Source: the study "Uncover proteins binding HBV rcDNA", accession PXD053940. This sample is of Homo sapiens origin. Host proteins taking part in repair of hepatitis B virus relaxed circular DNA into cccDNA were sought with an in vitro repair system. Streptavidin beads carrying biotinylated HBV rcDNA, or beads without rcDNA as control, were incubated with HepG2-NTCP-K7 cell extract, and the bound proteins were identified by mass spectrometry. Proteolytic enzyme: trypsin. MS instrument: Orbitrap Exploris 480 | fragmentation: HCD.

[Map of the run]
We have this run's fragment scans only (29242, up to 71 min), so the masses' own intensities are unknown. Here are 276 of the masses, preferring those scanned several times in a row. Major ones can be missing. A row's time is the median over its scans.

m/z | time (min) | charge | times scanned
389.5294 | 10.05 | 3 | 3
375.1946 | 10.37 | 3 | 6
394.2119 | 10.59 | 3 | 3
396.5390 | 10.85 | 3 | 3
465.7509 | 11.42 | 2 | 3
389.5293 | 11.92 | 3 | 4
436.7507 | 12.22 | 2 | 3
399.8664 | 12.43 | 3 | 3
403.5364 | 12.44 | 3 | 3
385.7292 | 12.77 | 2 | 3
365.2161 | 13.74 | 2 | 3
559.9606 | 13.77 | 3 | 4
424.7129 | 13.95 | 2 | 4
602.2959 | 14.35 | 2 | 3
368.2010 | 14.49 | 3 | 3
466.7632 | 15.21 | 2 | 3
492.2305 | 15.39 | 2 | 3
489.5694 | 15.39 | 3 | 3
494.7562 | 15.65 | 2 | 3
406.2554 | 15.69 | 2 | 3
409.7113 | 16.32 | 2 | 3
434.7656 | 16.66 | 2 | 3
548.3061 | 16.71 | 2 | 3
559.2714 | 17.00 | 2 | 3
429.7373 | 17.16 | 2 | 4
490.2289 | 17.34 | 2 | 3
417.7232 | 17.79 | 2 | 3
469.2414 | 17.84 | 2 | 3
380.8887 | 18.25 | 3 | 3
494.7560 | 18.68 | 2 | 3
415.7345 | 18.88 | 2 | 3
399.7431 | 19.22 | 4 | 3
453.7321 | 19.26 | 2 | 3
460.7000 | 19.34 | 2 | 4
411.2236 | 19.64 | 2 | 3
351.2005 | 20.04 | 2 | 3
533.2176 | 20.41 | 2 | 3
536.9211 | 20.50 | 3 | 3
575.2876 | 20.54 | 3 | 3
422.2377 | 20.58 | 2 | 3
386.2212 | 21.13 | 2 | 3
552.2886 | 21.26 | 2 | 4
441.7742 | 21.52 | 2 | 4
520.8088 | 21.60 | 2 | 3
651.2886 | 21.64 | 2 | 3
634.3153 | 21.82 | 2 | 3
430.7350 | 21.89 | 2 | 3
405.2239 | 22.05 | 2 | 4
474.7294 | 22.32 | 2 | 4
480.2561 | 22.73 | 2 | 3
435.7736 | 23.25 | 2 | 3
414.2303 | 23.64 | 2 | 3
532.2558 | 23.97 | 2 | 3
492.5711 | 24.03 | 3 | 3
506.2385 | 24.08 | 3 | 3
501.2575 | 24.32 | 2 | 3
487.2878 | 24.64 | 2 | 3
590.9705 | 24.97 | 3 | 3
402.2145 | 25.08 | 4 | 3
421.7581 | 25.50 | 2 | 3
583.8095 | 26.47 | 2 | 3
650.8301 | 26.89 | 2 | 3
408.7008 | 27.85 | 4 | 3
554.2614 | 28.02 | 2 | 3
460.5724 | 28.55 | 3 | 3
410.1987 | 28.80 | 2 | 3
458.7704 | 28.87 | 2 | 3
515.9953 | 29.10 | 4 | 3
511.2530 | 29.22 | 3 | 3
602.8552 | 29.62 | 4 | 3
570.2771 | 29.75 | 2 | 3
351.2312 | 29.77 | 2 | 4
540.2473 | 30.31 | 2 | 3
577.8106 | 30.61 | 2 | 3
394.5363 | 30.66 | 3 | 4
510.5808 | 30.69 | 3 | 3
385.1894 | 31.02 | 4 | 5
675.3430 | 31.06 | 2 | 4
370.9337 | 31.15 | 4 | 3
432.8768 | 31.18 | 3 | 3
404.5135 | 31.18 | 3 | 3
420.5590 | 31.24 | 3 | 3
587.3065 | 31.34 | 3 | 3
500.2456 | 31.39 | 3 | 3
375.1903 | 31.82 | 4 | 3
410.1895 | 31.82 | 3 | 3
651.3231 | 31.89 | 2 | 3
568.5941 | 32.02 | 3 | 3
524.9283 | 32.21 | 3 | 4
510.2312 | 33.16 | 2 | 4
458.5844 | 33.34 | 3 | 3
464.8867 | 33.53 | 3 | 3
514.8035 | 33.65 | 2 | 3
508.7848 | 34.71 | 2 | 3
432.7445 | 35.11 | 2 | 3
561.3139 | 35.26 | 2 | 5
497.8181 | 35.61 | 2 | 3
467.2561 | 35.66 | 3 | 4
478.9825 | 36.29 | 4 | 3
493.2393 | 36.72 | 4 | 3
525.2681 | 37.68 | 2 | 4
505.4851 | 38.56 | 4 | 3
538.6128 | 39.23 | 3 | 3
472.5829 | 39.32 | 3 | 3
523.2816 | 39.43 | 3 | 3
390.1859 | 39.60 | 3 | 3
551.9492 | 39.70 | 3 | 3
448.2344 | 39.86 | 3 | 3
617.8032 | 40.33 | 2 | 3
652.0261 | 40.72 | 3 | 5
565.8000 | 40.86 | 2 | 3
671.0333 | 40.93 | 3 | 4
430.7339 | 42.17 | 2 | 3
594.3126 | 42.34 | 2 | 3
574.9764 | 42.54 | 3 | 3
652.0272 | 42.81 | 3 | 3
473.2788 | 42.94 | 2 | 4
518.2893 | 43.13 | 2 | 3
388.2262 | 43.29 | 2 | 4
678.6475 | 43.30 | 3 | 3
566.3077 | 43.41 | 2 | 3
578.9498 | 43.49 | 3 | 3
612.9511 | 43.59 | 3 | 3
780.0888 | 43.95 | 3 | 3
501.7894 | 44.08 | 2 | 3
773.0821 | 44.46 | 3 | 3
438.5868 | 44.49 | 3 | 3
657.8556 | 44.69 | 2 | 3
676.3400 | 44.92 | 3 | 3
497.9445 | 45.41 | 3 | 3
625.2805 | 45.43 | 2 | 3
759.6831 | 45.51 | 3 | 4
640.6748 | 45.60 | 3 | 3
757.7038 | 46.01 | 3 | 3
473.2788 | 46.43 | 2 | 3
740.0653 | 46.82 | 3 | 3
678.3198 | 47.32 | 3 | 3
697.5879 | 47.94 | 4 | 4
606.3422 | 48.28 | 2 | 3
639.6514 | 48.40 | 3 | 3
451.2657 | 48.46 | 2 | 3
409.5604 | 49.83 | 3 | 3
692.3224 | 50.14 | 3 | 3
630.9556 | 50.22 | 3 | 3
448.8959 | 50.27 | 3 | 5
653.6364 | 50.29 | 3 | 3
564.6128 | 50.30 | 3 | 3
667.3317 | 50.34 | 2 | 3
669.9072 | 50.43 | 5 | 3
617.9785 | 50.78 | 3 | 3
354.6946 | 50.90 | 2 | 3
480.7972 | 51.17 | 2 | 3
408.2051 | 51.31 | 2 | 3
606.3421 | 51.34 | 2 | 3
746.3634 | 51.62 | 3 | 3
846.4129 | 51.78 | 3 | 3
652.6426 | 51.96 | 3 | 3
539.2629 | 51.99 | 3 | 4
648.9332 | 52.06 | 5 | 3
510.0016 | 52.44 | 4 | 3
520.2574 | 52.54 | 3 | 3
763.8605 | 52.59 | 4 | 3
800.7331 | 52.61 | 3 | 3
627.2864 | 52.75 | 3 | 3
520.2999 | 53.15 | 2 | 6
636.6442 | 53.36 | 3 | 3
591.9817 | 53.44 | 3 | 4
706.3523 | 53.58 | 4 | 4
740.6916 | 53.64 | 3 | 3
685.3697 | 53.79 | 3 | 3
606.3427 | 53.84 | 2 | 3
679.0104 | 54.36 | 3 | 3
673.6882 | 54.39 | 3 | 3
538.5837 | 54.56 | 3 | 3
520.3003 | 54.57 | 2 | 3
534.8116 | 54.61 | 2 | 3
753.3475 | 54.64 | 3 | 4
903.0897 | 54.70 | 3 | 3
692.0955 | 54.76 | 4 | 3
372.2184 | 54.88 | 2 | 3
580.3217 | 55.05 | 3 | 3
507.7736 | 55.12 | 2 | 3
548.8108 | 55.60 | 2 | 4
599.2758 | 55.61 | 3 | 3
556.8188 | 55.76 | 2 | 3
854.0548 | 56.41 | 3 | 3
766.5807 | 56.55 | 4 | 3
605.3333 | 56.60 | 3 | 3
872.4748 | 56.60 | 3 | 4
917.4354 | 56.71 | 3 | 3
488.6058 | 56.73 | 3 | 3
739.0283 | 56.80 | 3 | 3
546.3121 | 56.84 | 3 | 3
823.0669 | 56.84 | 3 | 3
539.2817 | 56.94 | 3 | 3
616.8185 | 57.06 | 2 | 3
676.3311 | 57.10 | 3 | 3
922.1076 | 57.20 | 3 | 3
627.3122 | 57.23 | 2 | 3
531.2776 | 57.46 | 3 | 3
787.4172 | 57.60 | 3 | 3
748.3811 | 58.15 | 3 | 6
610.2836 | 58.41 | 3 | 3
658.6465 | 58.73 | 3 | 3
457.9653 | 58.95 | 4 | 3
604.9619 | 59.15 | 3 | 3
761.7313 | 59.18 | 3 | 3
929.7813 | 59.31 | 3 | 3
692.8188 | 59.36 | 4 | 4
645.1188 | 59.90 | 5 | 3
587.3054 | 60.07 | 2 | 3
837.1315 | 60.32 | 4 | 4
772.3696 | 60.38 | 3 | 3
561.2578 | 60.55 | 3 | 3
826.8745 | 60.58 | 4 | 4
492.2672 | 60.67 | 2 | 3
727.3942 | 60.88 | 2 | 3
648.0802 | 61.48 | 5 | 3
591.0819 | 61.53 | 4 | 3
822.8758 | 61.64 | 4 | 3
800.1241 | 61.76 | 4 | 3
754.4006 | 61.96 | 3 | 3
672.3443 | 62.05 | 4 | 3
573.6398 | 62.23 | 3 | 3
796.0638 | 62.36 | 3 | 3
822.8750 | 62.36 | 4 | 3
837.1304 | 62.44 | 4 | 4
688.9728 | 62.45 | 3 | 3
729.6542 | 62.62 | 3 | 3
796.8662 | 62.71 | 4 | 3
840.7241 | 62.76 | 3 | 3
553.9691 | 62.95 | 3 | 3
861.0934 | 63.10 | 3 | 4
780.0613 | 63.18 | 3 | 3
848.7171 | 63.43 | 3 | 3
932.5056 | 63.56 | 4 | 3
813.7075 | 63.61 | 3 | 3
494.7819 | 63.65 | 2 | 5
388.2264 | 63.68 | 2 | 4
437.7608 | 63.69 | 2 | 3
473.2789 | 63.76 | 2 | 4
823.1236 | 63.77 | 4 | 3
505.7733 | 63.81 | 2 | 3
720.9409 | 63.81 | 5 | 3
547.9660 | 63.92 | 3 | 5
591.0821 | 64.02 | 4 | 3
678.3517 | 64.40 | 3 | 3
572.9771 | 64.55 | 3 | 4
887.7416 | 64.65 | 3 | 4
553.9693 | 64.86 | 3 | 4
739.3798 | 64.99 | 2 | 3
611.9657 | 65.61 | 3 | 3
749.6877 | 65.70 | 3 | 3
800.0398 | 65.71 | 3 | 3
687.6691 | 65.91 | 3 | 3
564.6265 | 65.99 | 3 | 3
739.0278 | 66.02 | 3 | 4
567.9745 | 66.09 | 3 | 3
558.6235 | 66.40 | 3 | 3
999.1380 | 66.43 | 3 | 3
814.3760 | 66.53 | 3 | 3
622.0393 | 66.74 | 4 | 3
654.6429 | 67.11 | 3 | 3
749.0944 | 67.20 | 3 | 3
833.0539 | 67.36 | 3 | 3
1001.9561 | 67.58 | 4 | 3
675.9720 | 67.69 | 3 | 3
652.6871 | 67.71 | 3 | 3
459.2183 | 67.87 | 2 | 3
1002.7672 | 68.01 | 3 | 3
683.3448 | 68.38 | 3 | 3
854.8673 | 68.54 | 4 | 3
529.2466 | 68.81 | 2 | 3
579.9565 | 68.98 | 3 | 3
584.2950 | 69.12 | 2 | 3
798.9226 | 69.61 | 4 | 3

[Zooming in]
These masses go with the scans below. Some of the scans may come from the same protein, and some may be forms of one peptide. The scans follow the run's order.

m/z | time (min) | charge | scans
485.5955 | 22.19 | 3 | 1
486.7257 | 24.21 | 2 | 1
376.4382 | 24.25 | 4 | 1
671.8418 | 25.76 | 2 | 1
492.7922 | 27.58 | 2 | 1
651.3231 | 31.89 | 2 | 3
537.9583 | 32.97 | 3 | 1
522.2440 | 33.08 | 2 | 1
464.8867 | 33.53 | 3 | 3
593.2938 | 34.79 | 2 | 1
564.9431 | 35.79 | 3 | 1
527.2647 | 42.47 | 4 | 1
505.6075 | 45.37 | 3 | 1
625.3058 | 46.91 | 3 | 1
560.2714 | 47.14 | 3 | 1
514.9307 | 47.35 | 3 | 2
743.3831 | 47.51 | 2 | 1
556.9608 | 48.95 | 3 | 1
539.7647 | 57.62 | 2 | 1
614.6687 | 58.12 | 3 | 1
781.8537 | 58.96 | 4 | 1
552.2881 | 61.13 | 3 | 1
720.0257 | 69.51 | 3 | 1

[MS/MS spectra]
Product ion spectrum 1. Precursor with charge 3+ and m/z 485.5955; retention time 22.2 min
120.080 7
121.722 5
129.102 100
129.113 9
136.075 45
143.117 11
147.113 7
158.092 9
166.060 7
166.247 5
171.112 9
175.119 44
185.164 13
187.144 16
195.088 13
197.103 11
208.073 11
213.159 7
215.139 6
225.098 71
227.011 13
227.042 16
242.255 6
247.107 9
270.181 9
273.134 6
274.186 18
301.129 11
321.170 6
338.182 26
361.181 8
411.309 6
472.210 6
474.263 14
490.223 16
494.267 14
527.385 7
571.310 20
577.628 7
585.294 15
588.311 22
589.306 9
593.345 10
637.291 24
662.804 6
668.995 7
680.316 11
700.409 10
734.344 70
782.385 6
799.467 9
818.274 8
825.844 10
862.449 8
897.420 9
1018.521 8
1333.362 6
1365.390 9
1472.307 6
Potential peptides:
1. SHLVGVKPFEADR | 0.99
Interpreted peaks:
120.080	immonium F
129.113	immonium R
158.092	y1-NH3
175.119	y1
197.103	a2
225.098	b2
270.181	int(LVG)
338.182	b3
361.181	y3
472.210	y4-H2O
490.223	y4
494.267	b5
593.345	b6
637.291	y5
734.344	y6
862.449	y7
1018.521	y9

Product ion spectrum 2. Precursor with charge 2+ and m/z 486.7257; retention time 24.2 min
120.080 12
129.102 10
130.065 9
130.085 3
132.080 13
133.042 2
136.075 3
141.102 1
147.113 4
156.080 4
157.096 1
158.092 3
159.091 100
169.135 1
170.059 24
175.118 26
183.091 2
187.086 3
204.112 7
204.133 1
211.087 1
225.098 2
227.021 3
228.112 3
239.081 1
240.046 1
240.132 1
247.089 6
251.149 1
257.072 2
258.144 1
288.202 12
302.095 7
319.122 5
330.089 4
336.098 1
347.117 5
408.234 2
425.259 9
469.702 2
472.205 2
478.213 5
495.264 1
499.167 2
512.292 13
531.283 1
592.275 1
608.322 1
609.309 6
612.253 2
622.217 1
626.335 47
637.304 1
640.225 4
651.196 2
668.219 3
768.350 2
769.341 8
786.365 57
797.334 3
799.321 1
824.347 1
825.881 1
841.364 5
Potential peptides:
1. WC(cam)NSHLR | 0.99
Interpreted peaks:
133.042	immonium C(cam)
158.092	y1-NH3
159.091	immonium W
175.118	y1
225.098	int(SH)
251.149	int(HL)
288.202	y2
319.122	a2
347.117	b2
408.234	y3-NH3
425.259	y3
478.213	prec-NH3(2+)
495.264	y4-NH3
499.167	int(C(cam)NSH)
512.292	y4
608.322	y5-H2O
609.309	y5-NH3
626.335	y5
668.219	b5-NH3
768.350	y6-H2O
769.341	y6-NH3
786.365	y6

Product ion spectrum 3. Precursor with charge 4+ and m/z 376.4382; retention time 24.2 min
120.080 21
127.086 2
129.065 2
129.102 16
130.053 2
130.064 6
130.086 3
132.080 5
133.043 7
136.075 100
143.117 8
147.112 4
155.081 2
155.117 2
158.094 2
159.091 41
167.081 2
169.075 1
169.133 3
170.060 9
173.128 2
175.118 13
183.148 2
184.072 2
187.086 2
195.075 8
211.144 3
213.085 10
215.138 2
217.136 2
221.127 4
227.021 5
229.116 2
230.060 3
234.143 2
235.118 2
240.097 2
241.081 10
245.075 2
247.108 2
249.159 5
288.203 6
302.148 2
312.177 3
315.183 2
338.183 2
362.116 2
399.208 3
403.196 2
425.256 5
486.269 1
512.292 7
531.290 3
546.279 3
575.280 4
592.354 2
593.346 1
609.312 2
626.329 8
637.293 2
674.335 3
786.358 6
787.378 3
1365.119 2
Relative to scan 2, the neutral mass is about 530.29 Da heavier. Recurring here: that scan's y1, y2, y3, y4, y5 and y6.
Potential peptides:
1. KTFT(-h2o)AWC(cam)NSHLR | 0.75
2. KT(-h2o)FTAWC(cam)NSHLR | 0.10
3. another sequence or form | 0.15
Interpreted peaks (first sequence):
120.080	immonium F
133.043	immonium C(cam)
158.094	y1-NH3
159.091	immonium W
175.118	y1
288.203	y2
302.148	int(FT(-h2o)A)
403.196	int(TFT(-h2o)A)
425.256	y3
512.292	y4
531.290	b5
609.312	y5-NH3
626.329	y5
637.293	y10(2+)
786.358	y6

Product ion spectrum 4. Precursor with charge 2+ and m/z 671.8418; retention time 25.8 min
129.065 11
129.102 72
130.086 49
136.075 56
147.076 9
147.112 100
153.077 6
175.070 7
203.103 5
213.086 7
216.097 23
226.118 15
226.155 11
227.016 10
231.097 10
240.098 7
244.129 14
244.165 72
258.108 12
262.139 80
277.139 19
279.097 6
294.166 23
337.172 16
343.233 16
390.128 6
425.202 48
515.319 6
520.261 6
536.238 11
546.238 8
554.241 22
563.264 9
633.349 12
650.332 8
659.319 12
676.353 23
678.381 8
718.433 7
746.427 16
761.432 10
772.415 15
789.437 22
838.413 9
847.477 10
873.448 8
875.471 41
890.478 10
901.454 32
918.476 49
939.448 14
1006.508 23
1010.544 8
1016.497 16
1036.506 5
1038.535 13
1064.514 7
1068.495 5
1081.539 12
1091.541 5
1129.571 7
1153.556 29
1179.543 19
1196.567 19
Potential peptides:
1. (carb)-HRPELIEYDK | 0.85
2. another sequence or form | 0.15
Interpreted peaks:
129.102	y1-H2O
130.086	y1-NH3
136.075	immonium Y
147.112	y1
153.077	a1
244.129	y2-H2O
262.139	y2
279.097	int(YD)
337.172	b2
425.202	y3
536.238	y4-H2O
546.238	b4-NH3
554.241	y4
563.264	b4
659.319	b5-NH3
676.353	b5
789.437	b6
890.478	a7
901.454	b7-NH3
918.476	b7
1006.508	y8
1064.514	b8-NH3
1081.539	b8
1179.543	b9-NH3
1196.567	b9

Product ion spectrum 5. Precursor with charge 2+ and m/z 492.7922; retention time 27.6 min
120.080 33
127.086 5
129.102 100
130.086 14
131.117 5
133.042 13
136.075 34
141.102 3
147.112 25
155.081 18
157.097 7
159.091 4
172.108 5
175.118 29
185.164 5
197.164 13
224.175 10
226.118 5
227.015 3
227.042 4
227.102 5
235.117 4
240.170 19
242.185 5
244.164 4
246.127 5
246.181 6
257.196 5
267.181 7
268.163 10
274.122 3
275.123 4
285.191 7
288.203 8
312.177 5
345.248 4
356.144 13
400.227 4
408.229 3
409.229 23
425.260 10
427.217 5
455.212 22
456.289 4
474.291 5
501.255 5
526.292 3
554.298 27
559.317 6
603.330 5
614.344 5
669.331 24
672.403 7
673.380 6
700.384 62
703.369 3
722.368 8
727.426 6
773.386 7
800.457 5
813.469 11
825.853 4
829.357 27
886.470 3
Potential peptides:
1. (carb)-KLPEEVVK | 0.90
Interpreted peaks:
129.102	y1-H2O
130.086	y1-NH3
147.112	y1
172.108	b1
246.181	y2
257.196	a2
267.181	b2-H2O
268.163	b2-NH3
285.191	b2
345.248	y3
356.144	int(PEE)
455.212	int(PEEV)
474.291	y4
603.330	y5
700.384	y6
722.368	b6-NH3
813.469	y7

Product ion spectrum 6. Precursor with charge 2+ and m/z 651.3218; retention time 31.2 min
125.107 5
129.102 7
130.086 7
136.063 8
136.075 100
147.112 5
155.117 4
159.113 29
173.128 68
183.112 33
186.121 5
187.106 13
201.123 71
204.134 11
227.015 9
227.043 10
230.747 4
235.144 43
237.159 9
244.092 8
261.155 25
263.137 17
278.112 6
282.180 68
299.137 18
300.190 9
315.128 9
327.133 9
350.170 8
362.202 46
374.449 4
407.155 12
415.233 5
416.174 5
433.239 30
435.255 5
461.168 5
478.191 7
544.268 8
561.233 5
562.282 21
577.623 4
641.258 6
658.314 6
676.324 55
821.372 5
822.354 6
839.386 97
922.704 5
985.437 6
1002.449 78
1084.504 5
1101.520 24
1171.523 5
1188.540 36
Potential peptides:
1. ISVYYNEATGGK | 0.99
Interpreted peaks:
129.102	y1-H2O
130.086	y1-NH3
136.075	immonium Y
147.112	y1
173.128	a2
183.112	b2-H2O
186.121	y2-H2O
187.106	y2-NH3
201.123	b2
204.134	y2
235.144	int(VY-CO)
244.092	int(NE)
261.155	y3
263.137	int(VY)
278.112	int(YN)
282.180	b3-H2O
299.137	int(YY-CO)
300.190	b3
315.128	int(NEA)
327.133	int(YY)
350.170	int(SVY)
362.202	y4
407.155	int(YNE)
415.233	y5-H2O
416.174	int(NEAT)
433.239	y5
478.191	int(YNEA)
544.268	y6-H2O
562.282	y6
658.314	y7-H2O
676.324	y7
821.372	y8-H2O
822.354	y8-NH3
839.386	y8
1002.449	y9
1101.520	y10
1171.523	y11-NH3
1188.540	y11

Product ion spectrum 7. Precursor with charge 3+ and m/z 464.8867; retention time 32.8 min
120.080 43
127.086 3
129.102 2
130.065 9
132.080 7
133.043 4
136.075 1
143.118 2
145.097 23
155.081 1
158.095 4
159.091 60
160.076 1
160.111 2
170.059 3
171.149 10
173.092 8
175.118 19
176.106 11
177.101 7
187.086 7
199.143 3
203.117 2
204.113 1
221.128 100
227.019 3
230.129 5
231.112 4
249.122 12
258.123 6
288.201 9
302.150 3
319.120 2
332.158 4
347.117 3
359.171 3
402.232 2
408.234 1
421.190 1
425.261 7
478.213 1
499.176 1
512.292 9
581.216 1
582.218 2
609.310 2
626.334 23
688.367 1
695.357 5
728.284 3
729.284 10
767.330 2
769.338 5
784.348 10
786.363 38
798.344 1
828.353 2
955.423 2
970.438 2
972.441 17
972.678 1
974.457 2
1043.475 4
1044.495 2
Against scan 2, the neutral mass is about 420.20 Da heavier. The peaks in common include that scan's y1, y2, y3, y4, y5 and y6.
Potential peptides:
1. TFTAWC(cam)NSHLR | 0.99
Interpreted peaks:
120.080	immonium F
133.043	immonium C(cam)
145.097	int(TA-CO)
155.081	int(TA-H2O)
159.091	immonium W
173.092	int(TA)
175.118	y1
221.128	a2
230.129	int(AW-CO)
231.112	b2-H2O
249.122	b2
258.123	int(AW)
288.201	y2
319.120	int(WC(cam)-CO)
332.158	b3-H2O
347.117	int(WC(cam))
359.171	int(TAW)
408.234	y3-NH3
425.261	y3
478.213	y7-NH3(2+)
512.292	y4
609.310	y5-NH3
626.334	y5
769.338	y6-NH3
786.363	y6
955.423	y7-NH3
972.441	y7
1043.475	y8

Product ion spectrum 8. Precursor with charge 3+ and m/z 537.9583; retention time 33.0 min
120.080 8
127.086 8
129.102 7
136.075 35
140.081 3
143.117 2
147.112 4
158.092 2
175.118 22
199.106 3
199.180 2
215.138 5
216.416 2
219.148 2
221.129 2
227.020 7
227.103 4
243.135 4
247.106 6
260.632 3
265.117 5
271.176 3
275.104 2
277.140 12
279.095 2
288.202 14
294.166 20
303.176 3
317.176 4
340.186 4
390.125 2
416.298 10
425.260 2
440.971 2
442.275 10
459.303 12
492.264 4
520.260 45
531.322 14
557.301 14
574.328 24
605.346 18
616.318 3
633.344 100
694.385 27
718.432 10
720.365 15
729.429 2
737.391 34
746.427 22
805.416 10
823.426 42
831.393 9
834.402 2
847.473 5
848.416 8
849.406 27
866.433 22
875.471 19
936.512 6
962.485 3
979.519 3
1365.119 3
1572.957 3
Potential peptides:
1. HRPELIEYDK(carb)LR | 0.90
Interpreted peaks:
136.075	immonium Y
158.092	y1-NH3
175.118	y1
199.106	int(PE-CO)
215.138	int(EL-CO)
227.103	int(PE)
243.135	int(EL)
260.632	b4(2+)
271.176	y2-NH3
277.140	b2-NH3
279.095	int(YD)
288.202	y2
294.166	b2
317.176	b5(2+)
340.186	int(PEL)
442.275	y3-NH3
459.303	y3
492.264	a4
520.260	b4
557.301	y4-NH3
574.328	y4
605.346	a5
616.318	b5-NH3
633.344	b5
718.432	a6
720.365	y5-NH3
737.391	y5
746.427	b6
847.473	a7
848.416	y6-H2O
849.406	y6-NH3
866.433	y6
875.471	b7
962.485	y7-NH3
979.519	y7

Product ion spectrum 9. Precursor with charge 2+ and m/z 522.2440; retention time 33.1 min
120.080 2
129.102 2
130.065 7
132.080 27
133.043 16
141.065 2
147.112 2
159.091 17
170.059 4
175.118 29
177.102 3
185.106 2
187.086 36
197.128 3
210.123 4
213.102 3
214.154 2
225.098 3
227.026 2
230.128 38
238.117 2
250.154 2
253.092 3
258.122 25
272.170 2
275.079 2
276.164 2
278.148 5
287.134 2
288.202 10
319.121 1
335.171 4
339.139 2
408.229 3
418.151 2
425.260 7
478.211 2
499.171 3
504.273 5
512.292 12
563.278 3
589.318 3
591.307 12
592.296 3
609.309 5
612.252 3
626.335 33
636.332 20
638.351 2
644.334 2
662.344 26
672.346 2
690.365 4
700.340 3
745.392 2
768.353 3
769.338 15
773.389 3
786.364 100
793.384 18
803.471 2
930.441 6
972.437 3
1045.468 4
Relative to scan 2, the neutral mass is about 71.04 Da heavier. Shared peaks include that scan's y1, y2, y3, y4, y5 and y6. Moved by the same mass: that scan's b2 to 418.151 (b3 here).
Potential peptides:
1. AWC(cam)NSHLR | 0.99
Interpreted peaks:
133.043	immonium C(cam)
159.091	immonium W
175.118	y1
225.098	int(SH)
230.128	a2
258.122	b2
275.079	int(C(cam)N)
288.202	y2
339.139	int(NSH)
418.151	b3
425.260	y3
478.211	y7-NH3(2+)
499.171	int(C(cam)NSH)
512.292	y4
609.309	y5-NH3
626.335	y5
768.353	y6-H2O
769.338	y6-NH3
786.364	y6
972.437	y7

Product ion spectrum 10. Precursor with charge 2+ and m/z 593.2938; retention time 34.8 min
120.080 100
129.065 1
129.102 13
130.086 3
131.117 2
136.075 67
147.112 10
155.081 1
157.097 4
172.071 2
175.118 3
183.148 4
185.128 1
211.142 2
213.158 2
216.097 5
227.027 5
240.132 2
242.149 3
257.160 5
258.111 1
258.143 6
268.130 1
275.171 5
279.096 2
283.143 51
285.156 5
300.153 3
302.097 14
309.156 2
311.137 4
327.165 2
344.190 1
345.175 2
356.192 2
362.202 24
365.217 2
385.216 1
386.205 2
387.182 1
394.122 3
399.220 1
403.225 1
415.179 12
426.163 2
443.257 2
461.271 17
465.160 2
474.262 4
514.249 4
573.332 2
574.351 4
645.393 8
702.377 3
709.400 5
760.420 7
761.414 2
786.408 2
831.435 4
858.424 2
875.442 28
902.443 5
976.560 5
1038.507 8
Potential peptides:
1. FYDDAIVSQK | 0.99
Interpreted peaks:
120.080	immonium F
129.102	y1-H2O
130.086	y1-NH3
136.075	immonium Y
147.112	y1
185.128	int(AI)
213.158	int(IV)
216.097	int(SQ)
257.160	y2-H2O
258.143	y2-NH3
275.171	y2
279.096	int(YD)
283.143	a2
300.153	int(DAI)
302.097	int(DDA)
311.137	b2
344.190	y3-H2O
345.175	y3-NH3
362.202	y3
394.122	int(YDD)
399.220	int(DAIV)
415.179	int(DDAI)
426.163	b3
443.257	y4-H2O
461.271	y4
465.160	int(YDDA)
574.351	y5
645.393	y6
760.420	y7
858.424	y8-NH3
875.442	y8
1038.507	y9

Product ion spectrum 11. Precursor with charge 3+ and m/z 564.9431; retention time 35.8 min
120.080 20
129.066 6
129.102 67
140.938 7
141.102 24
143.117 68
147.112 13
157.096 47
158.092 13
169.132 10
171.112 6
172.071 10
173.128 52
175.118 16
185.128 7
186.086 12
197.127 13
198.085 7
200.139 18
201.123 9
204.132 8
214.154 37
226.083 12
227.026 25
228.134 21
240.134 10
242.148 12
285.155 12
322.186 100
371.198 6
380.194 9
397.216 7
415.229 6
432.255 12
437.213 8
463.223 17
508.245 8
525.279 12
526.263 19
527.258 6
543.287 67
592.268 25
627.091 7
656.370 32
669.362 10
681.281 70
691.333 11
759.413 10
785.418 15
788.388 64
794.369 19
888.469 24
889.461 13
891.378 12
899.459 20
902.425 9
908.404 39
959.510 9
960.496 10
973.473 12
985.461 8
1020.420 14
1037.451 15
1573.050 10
Potential peptides: no reliable match

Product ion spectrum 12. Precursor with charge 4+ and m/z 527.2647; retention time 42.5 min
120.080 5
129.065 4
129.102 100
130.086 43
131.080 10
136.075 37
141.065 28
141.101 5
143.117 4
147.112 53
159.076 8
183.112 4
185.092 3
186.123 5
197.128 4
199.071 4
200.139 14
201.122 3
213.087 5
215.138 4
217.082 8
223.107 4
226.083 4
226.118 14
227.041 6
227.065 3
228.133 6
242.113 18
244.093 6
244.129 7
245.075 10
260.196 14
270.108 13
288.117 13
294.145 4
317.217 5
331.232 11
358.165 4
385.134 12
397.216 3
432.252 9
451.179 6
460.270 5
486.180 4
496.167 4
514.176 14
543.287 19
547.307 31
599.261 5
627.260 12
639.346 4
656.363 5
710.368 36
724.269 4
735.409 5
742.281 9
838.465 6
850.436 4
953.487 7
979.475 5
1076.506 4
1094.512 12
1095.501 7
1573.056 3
Potential peptides:
1. (cam)-KAGTQIENIDEDFRDGLK | 0.65
2. another sequence or form | 0.35
Interpreted peaks:
120.080	b2-H2O(2+)
129.102	y1-H2O
130.086	y1-NH3
147.112	y1
186.123	b1
260.196	y2
317.217	y3
397.216	b4-H2O
432.252	y4
543.287	b5
639.346	b6-NH3
656.363	b6
735.409	y6
850.436	y7
979.475	y8
1076.506	y9-H2O
1094.512	y9

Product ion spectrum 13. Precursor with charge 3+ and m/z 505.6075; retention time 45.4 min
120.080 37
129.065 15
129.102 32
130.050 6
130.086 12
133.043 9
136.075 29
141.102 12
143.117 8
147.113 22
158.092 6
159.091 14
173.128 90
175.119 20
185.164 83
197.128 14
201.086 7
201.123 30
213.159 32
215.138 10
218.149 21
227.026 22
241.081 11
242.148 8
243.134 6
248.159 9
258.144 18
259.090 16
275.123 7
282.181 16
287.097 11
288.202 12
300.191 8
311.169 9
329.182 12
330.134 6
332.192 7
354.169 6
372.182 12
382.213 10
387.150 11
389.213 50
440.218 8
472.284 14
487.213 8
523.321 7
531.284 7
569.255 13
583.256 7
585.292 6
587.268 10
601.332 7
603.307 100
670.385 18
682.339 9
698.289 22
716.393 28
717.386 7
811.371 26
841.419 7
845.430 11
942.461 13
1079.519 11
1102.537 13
Potential peptides:
1. LVSIGAEEIVDGNAK | 0.99
Interpreted peaks:
129.065	int(GA)
129.102	y1-H2O
130.086	y1-NH3
147.113	y1
185.164	a2
201.086	int(AE)
201.123	y2-NH3
213.159	b2
215.138	int(EI-CO)
218.149	y2
241.081	int(EE-H2O)
242.148	int(IGA)
243.134	int(EI)
258.144	int(SIG)
259.090	int(EE)
282.181	b3-H2O
287.097	int(DGN)
300.191	b3
329.182	int(SIGA)
332.192	y3
372.182	y4-NH3
387.150	int(GAEE)
389.213	y4
487.213	y5-NH3
523.321	b6-H2O
585.292	y6-H2O
603.307	y6
670.385	b7
716.393	y7
845.430	y8
1102.537	y11

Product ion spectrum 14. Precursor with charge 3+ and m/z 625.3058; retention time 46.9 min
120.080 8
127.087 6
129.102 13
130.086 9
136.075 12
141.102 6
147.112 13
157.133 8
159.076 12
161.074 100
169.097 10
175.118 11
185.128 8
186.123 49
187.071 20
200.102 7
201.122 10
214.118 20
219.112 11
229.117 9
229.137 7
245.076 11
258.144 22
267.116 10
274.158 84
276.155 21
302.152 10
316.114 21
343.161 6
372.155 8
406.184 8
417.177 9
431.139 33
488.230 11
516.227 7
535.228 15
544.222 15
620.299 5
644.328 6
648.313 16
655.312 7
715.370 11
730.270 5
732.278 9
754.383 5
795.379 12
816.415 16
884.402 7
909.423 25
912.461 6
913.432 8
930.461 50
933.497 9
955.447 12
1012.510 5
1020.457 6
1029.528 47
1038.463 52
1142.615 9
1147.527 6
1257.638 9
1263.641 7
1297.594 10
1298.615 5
Potential peptides:
1. (cam)-MLDAEDIVNTARPDEK | 0.70
2. another sequence or form | 0.30
Interpreted peaks:
129.102	y1-H2O
130.086	y1-NH3
147.112	y1
159.076	int(DA-CO)
161.074	a1
186.123	int(VN-CO)
187.071	int(DA)
201.122	int(LD-CO)
214.118	int(VN)
229.117	int(LD)
245.076	int(ED)
258.144	y2-H2O
274.158	a2
276.155	y2
302.152	b2
316.114	int(DAE)
417.177	b3
431.139	int(DAED)
488.230	y4
644.328	y5
715.370	y6
732.278	b6
816.415	y7
912.461	y8-H2O
913.432	y8-NH3
930.461	y8
1012.510	y9-NH3
1029.528	y9
1142.615	y10
1257.638	y11

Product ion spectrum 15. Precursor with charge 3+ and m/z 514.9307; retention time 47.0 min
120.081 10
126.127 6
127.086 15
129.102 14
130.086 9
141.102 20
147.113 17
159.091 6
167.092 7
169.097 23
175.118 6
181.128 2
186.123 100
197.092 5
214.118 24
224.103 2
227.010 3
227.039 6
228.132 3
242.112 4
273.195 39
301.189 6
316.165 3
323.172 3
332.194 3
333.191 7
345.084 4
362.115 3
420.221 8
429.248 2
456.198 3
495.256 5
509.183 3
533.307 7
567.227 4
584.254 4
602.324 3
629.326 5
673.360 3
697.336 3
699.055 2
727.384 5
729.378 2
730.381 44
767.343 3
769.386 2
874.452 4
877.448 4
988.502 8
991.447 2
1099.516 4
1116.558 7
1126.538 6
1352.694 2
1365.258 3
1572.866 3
Potential peptides:
1. NVNVQNFH(cam)ISWK | 0.90
Interpreted peaks:
120.081	immonium F
129.102	y1-H2O
130.086	y1-NH3
147.113	y1
159.091	immonium W
186.123	a2
197.092	b2-NH3
214.118	b2
228.132	int(VQ)
316.165	y2-NH3
333.191	y2
420.221	y3
456.198	int(NFH(cam))
533.307	y4
584.254	int(QNFH(cam))
727.384	y5
874.452	y6
988.502	y7
1099.516	y8-NH3
1116.558	y8

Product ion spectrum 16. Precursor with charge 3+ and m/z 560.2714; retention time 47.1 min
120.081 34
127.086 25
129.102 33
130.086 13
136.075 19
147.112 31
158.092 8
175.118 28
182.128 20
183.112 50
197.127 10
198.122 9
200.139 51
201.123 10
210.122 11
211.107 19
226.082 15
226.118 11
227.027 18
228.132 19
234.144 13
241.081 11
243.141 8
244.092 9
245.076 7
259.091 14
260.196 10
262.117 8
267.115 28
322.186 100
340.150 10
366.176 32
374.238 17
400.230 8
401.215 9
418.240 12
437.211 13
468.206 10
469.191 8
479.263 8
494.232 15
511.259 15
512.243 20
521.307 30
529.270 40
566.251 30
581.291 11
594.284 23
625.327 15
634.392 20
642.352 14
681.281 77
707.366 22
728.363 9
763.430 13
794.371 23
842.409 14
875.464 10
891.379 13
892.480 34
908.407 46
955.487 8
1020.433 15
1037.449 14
Potential peptides:
1. (carb)-KAGTQIENIDEDFR | 0.85
2. another sequence or form | 0.15
Interpreted peaks:
120.081	immonium F
158.092	y1-NH3
175.118	y1
200.139	int(NI-CO)
226.082	int(EN-H2O)
226.118	b2-NH3
228.132	int(NI)
243.141	b2
244.092	int(EN)
245.076	int(DE)
322.186	y2
401.215	b4
437.211	y3
511.259	b5-H2O
512.243	b5-NH3
529.270	b5
566.251	y4
625.327	b6-NH3
642.352	b6
681.281	y5
794.371	y6
891.379	y7-NH3
908.407	y7
1037.449	y8

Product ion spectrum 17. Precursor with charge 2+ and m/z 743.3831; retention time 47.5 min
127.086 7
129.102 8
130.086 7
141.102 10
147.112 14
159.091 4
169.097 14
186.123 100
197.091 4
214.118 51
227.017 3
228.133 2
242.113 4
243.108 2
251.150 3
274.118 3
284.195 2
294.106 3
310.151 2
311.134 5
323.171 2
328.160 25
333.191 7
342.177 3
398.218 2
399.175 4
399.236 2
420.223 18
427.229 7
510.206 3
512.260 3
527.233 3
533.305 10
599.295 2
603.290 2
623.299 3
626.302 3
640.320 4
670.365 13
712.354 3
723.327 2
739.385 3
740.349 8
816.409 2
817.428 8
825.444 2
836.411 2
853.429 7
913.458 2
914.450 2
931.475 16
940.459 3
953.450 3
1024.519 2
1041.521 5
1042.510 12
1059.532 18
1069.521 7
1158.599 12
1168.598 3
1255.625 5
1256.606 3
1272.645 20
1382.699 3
Against scan 15, the neutral mass is about 57.02 Da lighter. Recurring here: scan 15's b2, y1, y2, y3 and y4. Moved by the same mass: scan 15's y5 to 670.365, y6 to 817.428, y7 to 931.475, y8 to 1059.532.
Potential peptides:
1. NVNVQNFHISWK | 0.99
Interpreted peaks:
129.102	y1-H2O
130.086	y1-NH3
147.112	y1
159.091	immonium W
186.123	a2
197.091	b2-NH3
214.118	b2
228.133	int(VQ)
243.108	int(QN)
251.150	int(HI)
274.118	int(SW)
310.151	b3-H2O
311.134	b3-NH3
328.160	b3
333.191	y2
342.177	int(NVQ)
398.218	int(FHI)
399.175	int(NFH)
399.236	a4
420.223	y3
427.229	b4
512.260	int(NFHI)
527.233	int(QNFH)
533.305	y4
670.365	y5
817.428	y6
913.458	y7-H2O
914.450	y7-NH3
931.475	y7
953.450	b8
1041.521	y8-H2O
1042.510	y8-NH3
1059.532	y8
1158.599	y9
1255.625	y10-NH3
1272.645	y10

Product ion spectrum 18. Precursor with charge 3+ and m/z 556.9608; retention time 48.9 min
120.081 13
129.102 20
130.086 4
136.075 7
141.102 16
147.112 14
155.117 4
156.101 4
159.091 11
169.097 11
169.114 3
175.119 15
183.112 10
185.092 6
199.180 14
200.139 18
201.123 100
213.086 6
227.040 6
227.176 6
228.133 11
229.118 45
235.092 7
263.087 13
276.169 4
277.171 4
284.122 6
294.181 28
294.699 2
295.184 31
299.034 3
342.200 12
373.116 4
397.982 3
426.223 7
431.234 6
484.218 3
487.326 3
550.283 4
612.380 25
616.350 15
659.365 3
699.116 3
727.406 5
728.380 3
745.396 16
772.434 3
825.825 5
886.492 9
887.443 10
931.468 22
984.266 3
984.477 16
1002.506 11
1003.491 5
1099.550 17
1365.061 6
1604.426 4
Potential peptides:
1. DLLLDPAWEK(cam)QQR | 0.75
2. another sequence or form | 0.25
Interpreted peaks:
141.102	int(PA-CO)
159.091	immonium W
169.097	int(PA)
175.119	y1
185.092	int(DP-CO)
199.180	int(LL-CO)
201.123	a2
213.086	int(DP)
227.176	int(LL)
229.118	b2
284.122	int(DPA)
342.200	b3
431.234	y3
484.218	int(PAWE)
550.283	y8(2+)
616.350	y4
745.396	y5
931.468	y6
1002.506	y7
1099.550	y8

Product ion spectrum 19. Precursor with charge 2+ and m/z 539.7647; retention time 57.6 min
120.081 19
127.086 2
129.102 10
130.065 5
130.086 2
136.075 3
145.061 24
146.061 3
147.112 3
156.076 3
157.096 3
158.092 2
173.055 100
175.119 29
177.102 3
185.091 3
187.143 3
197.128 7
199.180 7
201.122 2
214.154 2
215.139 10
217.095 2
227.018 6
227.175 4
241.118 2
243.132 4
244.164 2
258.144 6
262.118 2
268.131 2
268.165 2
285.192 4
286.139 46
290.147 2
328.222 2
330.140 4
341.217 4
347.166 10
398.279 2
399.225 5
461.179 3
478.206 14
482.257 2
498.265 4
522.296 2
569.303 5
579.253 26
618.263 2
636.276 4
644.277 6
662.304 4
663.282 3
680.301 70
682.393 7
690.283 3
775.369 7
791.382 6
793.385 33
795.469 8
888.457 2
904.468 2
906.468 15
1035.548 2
Potential peptides:
1. (carb)-ELLTTMGDR | 0.90
Interpreted peaks:
145.061	a1
158.092	y1-NH3
173.055	b1
175.119	y1
187.143	int(LT-CO)
197.128	int(LT-H2O)
199.180	int(LL-CO)
215.139	int(LT)
227.175	int(LL)
258.144	a2
268.131	b2-H2O
286.139	b2
290.147	y2
328.222	int(LLT)
330.140	y3-NH3
347.166	y3
399.225	b3
461.179	y4-NH3
478.206	y4
482.257	b4-H2O
579.253	y5
680.301	y6
775.369	y7-H2O
793.385	y7
888.457	y8-H2O
906.468	y8

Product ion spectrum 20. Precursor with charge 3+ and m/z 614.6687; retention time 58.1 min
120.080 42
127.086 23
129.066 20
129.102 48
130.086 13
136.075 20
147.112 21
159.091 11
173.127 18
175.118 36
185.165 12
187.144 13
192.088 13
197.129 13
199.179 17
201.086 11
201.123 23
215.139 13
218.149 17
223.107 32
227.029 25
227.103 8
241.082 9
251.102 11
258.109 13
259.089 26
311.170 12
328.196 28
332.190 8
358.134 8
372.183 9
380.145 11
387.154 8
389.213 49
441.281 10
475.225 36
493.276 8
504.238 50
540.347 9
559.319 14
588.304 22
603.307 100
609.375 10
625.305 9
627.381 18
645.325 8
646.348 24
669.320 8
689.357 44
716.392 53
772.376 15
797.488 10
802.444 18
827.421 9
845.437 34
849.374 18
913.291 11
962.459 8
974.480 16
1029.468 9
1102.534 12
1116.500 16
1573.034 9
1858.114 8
Against scan 13, this peptide measures about 327.18 Da heavier. Recurring here: that scan's y1, y2, y3, y4, y6, y7, y8 and y11. Moved by the same mass: scan 13's b2 to 540.347 (b5 here), b3 to 627.381 (b6 here).
Potential peptides:
1. GVK(carb)LVSIGAEEIVDGNAK | 0.60
2. (carb)-GVKLVSIGAEEIVDGNAK | 0.30
Interpreted peaks (first sequence):
129.066	int(GA)
129.102	a2
130.086	y1-NH3
147.112	y1
201.086	int(AE)
201.123	y2-NH3
218.149	y2
241.082	int(EE-H2O)
258.109	int(GAE)
259.089	int(EE)
311.170	b3-NH3
328.196	b3
332.190	y3
358.134	int(DGNA)
372.183	y4-NH3
389.213	y4
441.281	b4
504.238	y5
540.347	b5
603.307	y6
609.375	b6-H2O
627.381	b6
716.392	y7
797.488	b8
827.421	y8-H2O
845.437	y8
974.480	y9
1102.534	y11

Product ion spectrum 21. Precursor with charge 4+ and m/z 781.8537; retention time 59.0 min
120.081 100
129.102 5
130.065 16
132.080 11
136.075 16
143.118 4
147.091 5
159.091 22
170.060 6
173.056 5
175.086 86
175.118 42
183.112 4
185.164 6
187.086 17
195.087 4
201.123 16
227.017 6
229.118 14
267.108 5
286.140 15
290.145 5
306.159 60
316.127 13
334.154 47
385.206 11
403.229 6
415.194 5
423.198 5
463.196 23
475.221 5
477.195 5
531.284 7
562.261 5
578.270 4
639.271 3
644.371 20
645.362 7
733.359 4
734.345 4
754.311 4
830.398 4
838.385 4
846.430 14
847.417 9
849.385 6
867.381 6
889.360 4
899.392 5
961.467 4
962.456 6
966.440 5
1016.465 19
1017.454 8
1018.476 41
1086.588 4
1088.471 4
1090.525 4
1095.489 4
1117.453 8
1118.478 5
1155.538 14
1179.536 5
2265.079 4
Potential peptides:
1. FWEVISDEHGIDPTGTYHGDSDLQLDR with a sodium ion in place of a proton (+21.982 Da); the site is not settled | 0.90
Interpreted peaks:
120.081	immonium F
136.075	immonium Y
159.091	immonium W
173.056	int(GD)
175.118	y1
183.112	int(IS-H2O)
195.087	int(HG)
201.123	int(IS)
229.118	int(EV)
267.108	int(EH)
286.140	int(GID)
290.145	y2
306.159	a2
316.127	int(WE)
334.154	b2
403.229	y3
415.194	int(WEV)
423.198	int(HGID)
463.196	b3
531.284	y4
562.261	b4
578.270	y10(2+)
644.371	y5
846.430	y7
899.392	b7
961.467	y8
1018.476	y9
1155.538	y10

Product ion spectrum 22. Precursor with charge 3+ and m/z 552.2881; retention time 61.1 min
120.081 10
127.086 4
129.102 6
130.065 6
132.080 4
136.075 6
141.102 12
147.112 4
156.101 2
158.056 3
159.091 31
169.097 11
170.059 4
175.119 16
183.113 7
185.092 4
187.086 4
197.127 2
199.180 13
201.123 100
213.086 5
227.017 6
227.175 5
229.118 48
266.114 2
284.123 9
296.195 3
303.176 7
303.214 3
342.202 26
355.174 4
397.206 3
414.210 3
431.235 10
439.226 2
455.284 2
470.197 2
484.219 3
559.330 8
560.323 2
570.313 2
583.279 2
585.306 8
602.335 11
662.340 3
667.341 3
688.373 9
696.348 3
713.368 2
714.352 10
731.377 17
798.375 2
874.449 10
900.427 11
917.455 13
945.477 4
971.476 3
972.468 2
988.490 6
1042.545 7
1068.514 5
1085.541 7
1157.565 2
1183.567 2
Potential peptides:
1. DLLLDPAWEK(carb)QQR | 0.90
Interpreted peaks:
141.102	int(PA-CO)
159.091	immonium W
169.097	int(PA)
175.119	y1
185.092	int(DP-CO)
199.180	int(LL-CO)
201.123	a2
213.086	int(DP)
227.175	int(LL)
229.118	b2
284.123	int(DPA)
303.176	y2
342.202	b3
355.174	int(PAW)
397.206	int(LDPA)
414.210	y3-NH3
431.235	y3
455.284	b4
484.219	int(PAWE)
570.313	b5
585.306	y4-NH3
602.335	y4
713.368	y5-H2O
714.352	y5-NH3
731.377	y5
900.427	y6-NH3
917.455	y6
971.476	y7-NH3
988.490	y7
1068.514	y8-NH3
1085.541	y8

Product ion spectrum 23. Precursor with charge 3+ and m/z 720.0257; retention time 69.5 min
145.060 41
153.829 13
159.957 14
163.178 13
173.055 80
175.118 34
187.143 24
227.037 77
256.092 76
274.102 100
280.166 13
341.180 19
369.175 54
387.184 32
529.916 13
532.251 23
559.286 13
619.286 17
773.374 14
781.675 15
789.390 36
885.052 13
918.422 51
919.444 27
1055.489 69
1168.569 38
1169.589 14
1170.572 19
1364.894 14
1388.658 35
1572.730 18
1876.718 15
Potential peptides:
1. (carb)-ETLLNGVGYLHEGLSPMER | 0.90
Interpreted peaks:
145.060	a1
173.055	b1
175.118	y1
256.092	b2-H2O
274.102	b2
369.175	b3-H2O
387.184	b3
532.251	y4
619.286	y5
789.390	y7
918.422	y8
919.444	b17-NH3(2+)
1055.489	y9
1168.569	y10
1388.658	y12

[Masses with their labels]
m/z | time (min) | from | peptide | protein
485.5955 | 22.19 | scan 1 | SHLVGVKPFEADR | SEC16A
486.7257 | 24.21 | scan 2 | WC(cam)NSHLR | ACTN4 (or a close relative)
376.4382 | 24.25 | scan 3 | KTFT(-h2o)AWC(cam)NSHLR (site uncertain) | ACTN4 (or a close relative)
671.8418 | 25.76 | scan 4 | (carb)-HRPELIEYDK | ACTN4
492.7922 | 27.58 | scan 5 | (carb)-KLPEEVVK | SNRNP200
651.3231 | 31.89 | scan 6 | ISVYYNEATGGK | TUBB
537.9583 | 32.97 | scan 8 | HRPELIEYDK(carb)LR | ACTN4
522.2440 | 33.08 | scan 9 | AWC(cam)NSHLR | ACTN4 (or a close relative)
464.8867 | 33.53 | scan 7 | TFTAWC(cam)NSHLR | ACTN4 (or a close relative)
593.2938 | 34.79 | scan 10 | FYDDAIVSQK | SNRNP200
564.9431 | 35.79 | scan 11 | not assigned | -
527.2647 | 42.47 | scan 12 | (cam)-KAGTQIENIDEDFRDGLK (uncertain) | ACTN4, if the peptide is right
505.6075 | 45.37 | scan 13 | LVSIGAEEIVDGNAK | ACTN4
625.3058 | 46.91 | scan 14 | (cam)-MLDAEDIVNTARPDEK (uncertain) | ACTN4, if the peptide is right
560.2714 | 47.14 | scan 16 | (carb)-KAGTQIENIDEDFR | ACTN4
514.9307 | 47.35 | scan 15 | NVNVQNFH(cam)ISWK | ACTN4
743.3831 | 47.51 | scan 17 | NVNVQNFHISWK | ACTN4
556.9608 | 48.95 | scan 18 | DLLLDPAWEK(cam)QQR (uncertain) | ACTN4 (or a close relative), if the peptide is right
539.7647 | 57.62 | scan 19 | (carb)-ELLTTMGDR | MYL9 (or a close relative)
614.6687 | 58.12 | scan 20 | GVK(carb)LVSIGAEEIVDGNAK (site uncertain) | ACTN4
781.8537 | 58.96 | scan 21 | FWEVISDEHGIDPTGTYHGDSDLQLDR + a sodium ion in place of a proton (+21.982 Da) (site open) | TUBB
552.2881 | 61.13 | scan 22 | DLLLDPAWEK(carb)QQR | ACTN4 (or a close relative)
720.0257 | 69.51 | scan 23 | (carb)-ETLLNGVGYLHEGLSPMER | SNRNP200

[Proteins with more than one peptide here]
- Scans 2, 3, 4, 7, 8, 9, 13, 15, 16, 17, 20 and 22: 11 peptides of Alpha-actinin-4 (ACTN4, O43707). These scans cover residues 41-79, 123-140, 182-193 and 205-216 of its 911 residues. 5 of the peptides could also come from a close relative. Scans 12, 14 and 18 may belong here too.
- Scans 5, 10 and 23: 3 peptides of U5 small nuclear ribonucleoprotein 200 kDa helicase (SNRNP200, O75643). These scans cover residues 275-284, 1134-1141 and 1611-1629 of its 2136 residues.
- Scans 6 and 21: 2 peptides of Tubulin beta chain (TUBB, P07437). These scans cover residues 20-58 of its 444 residues.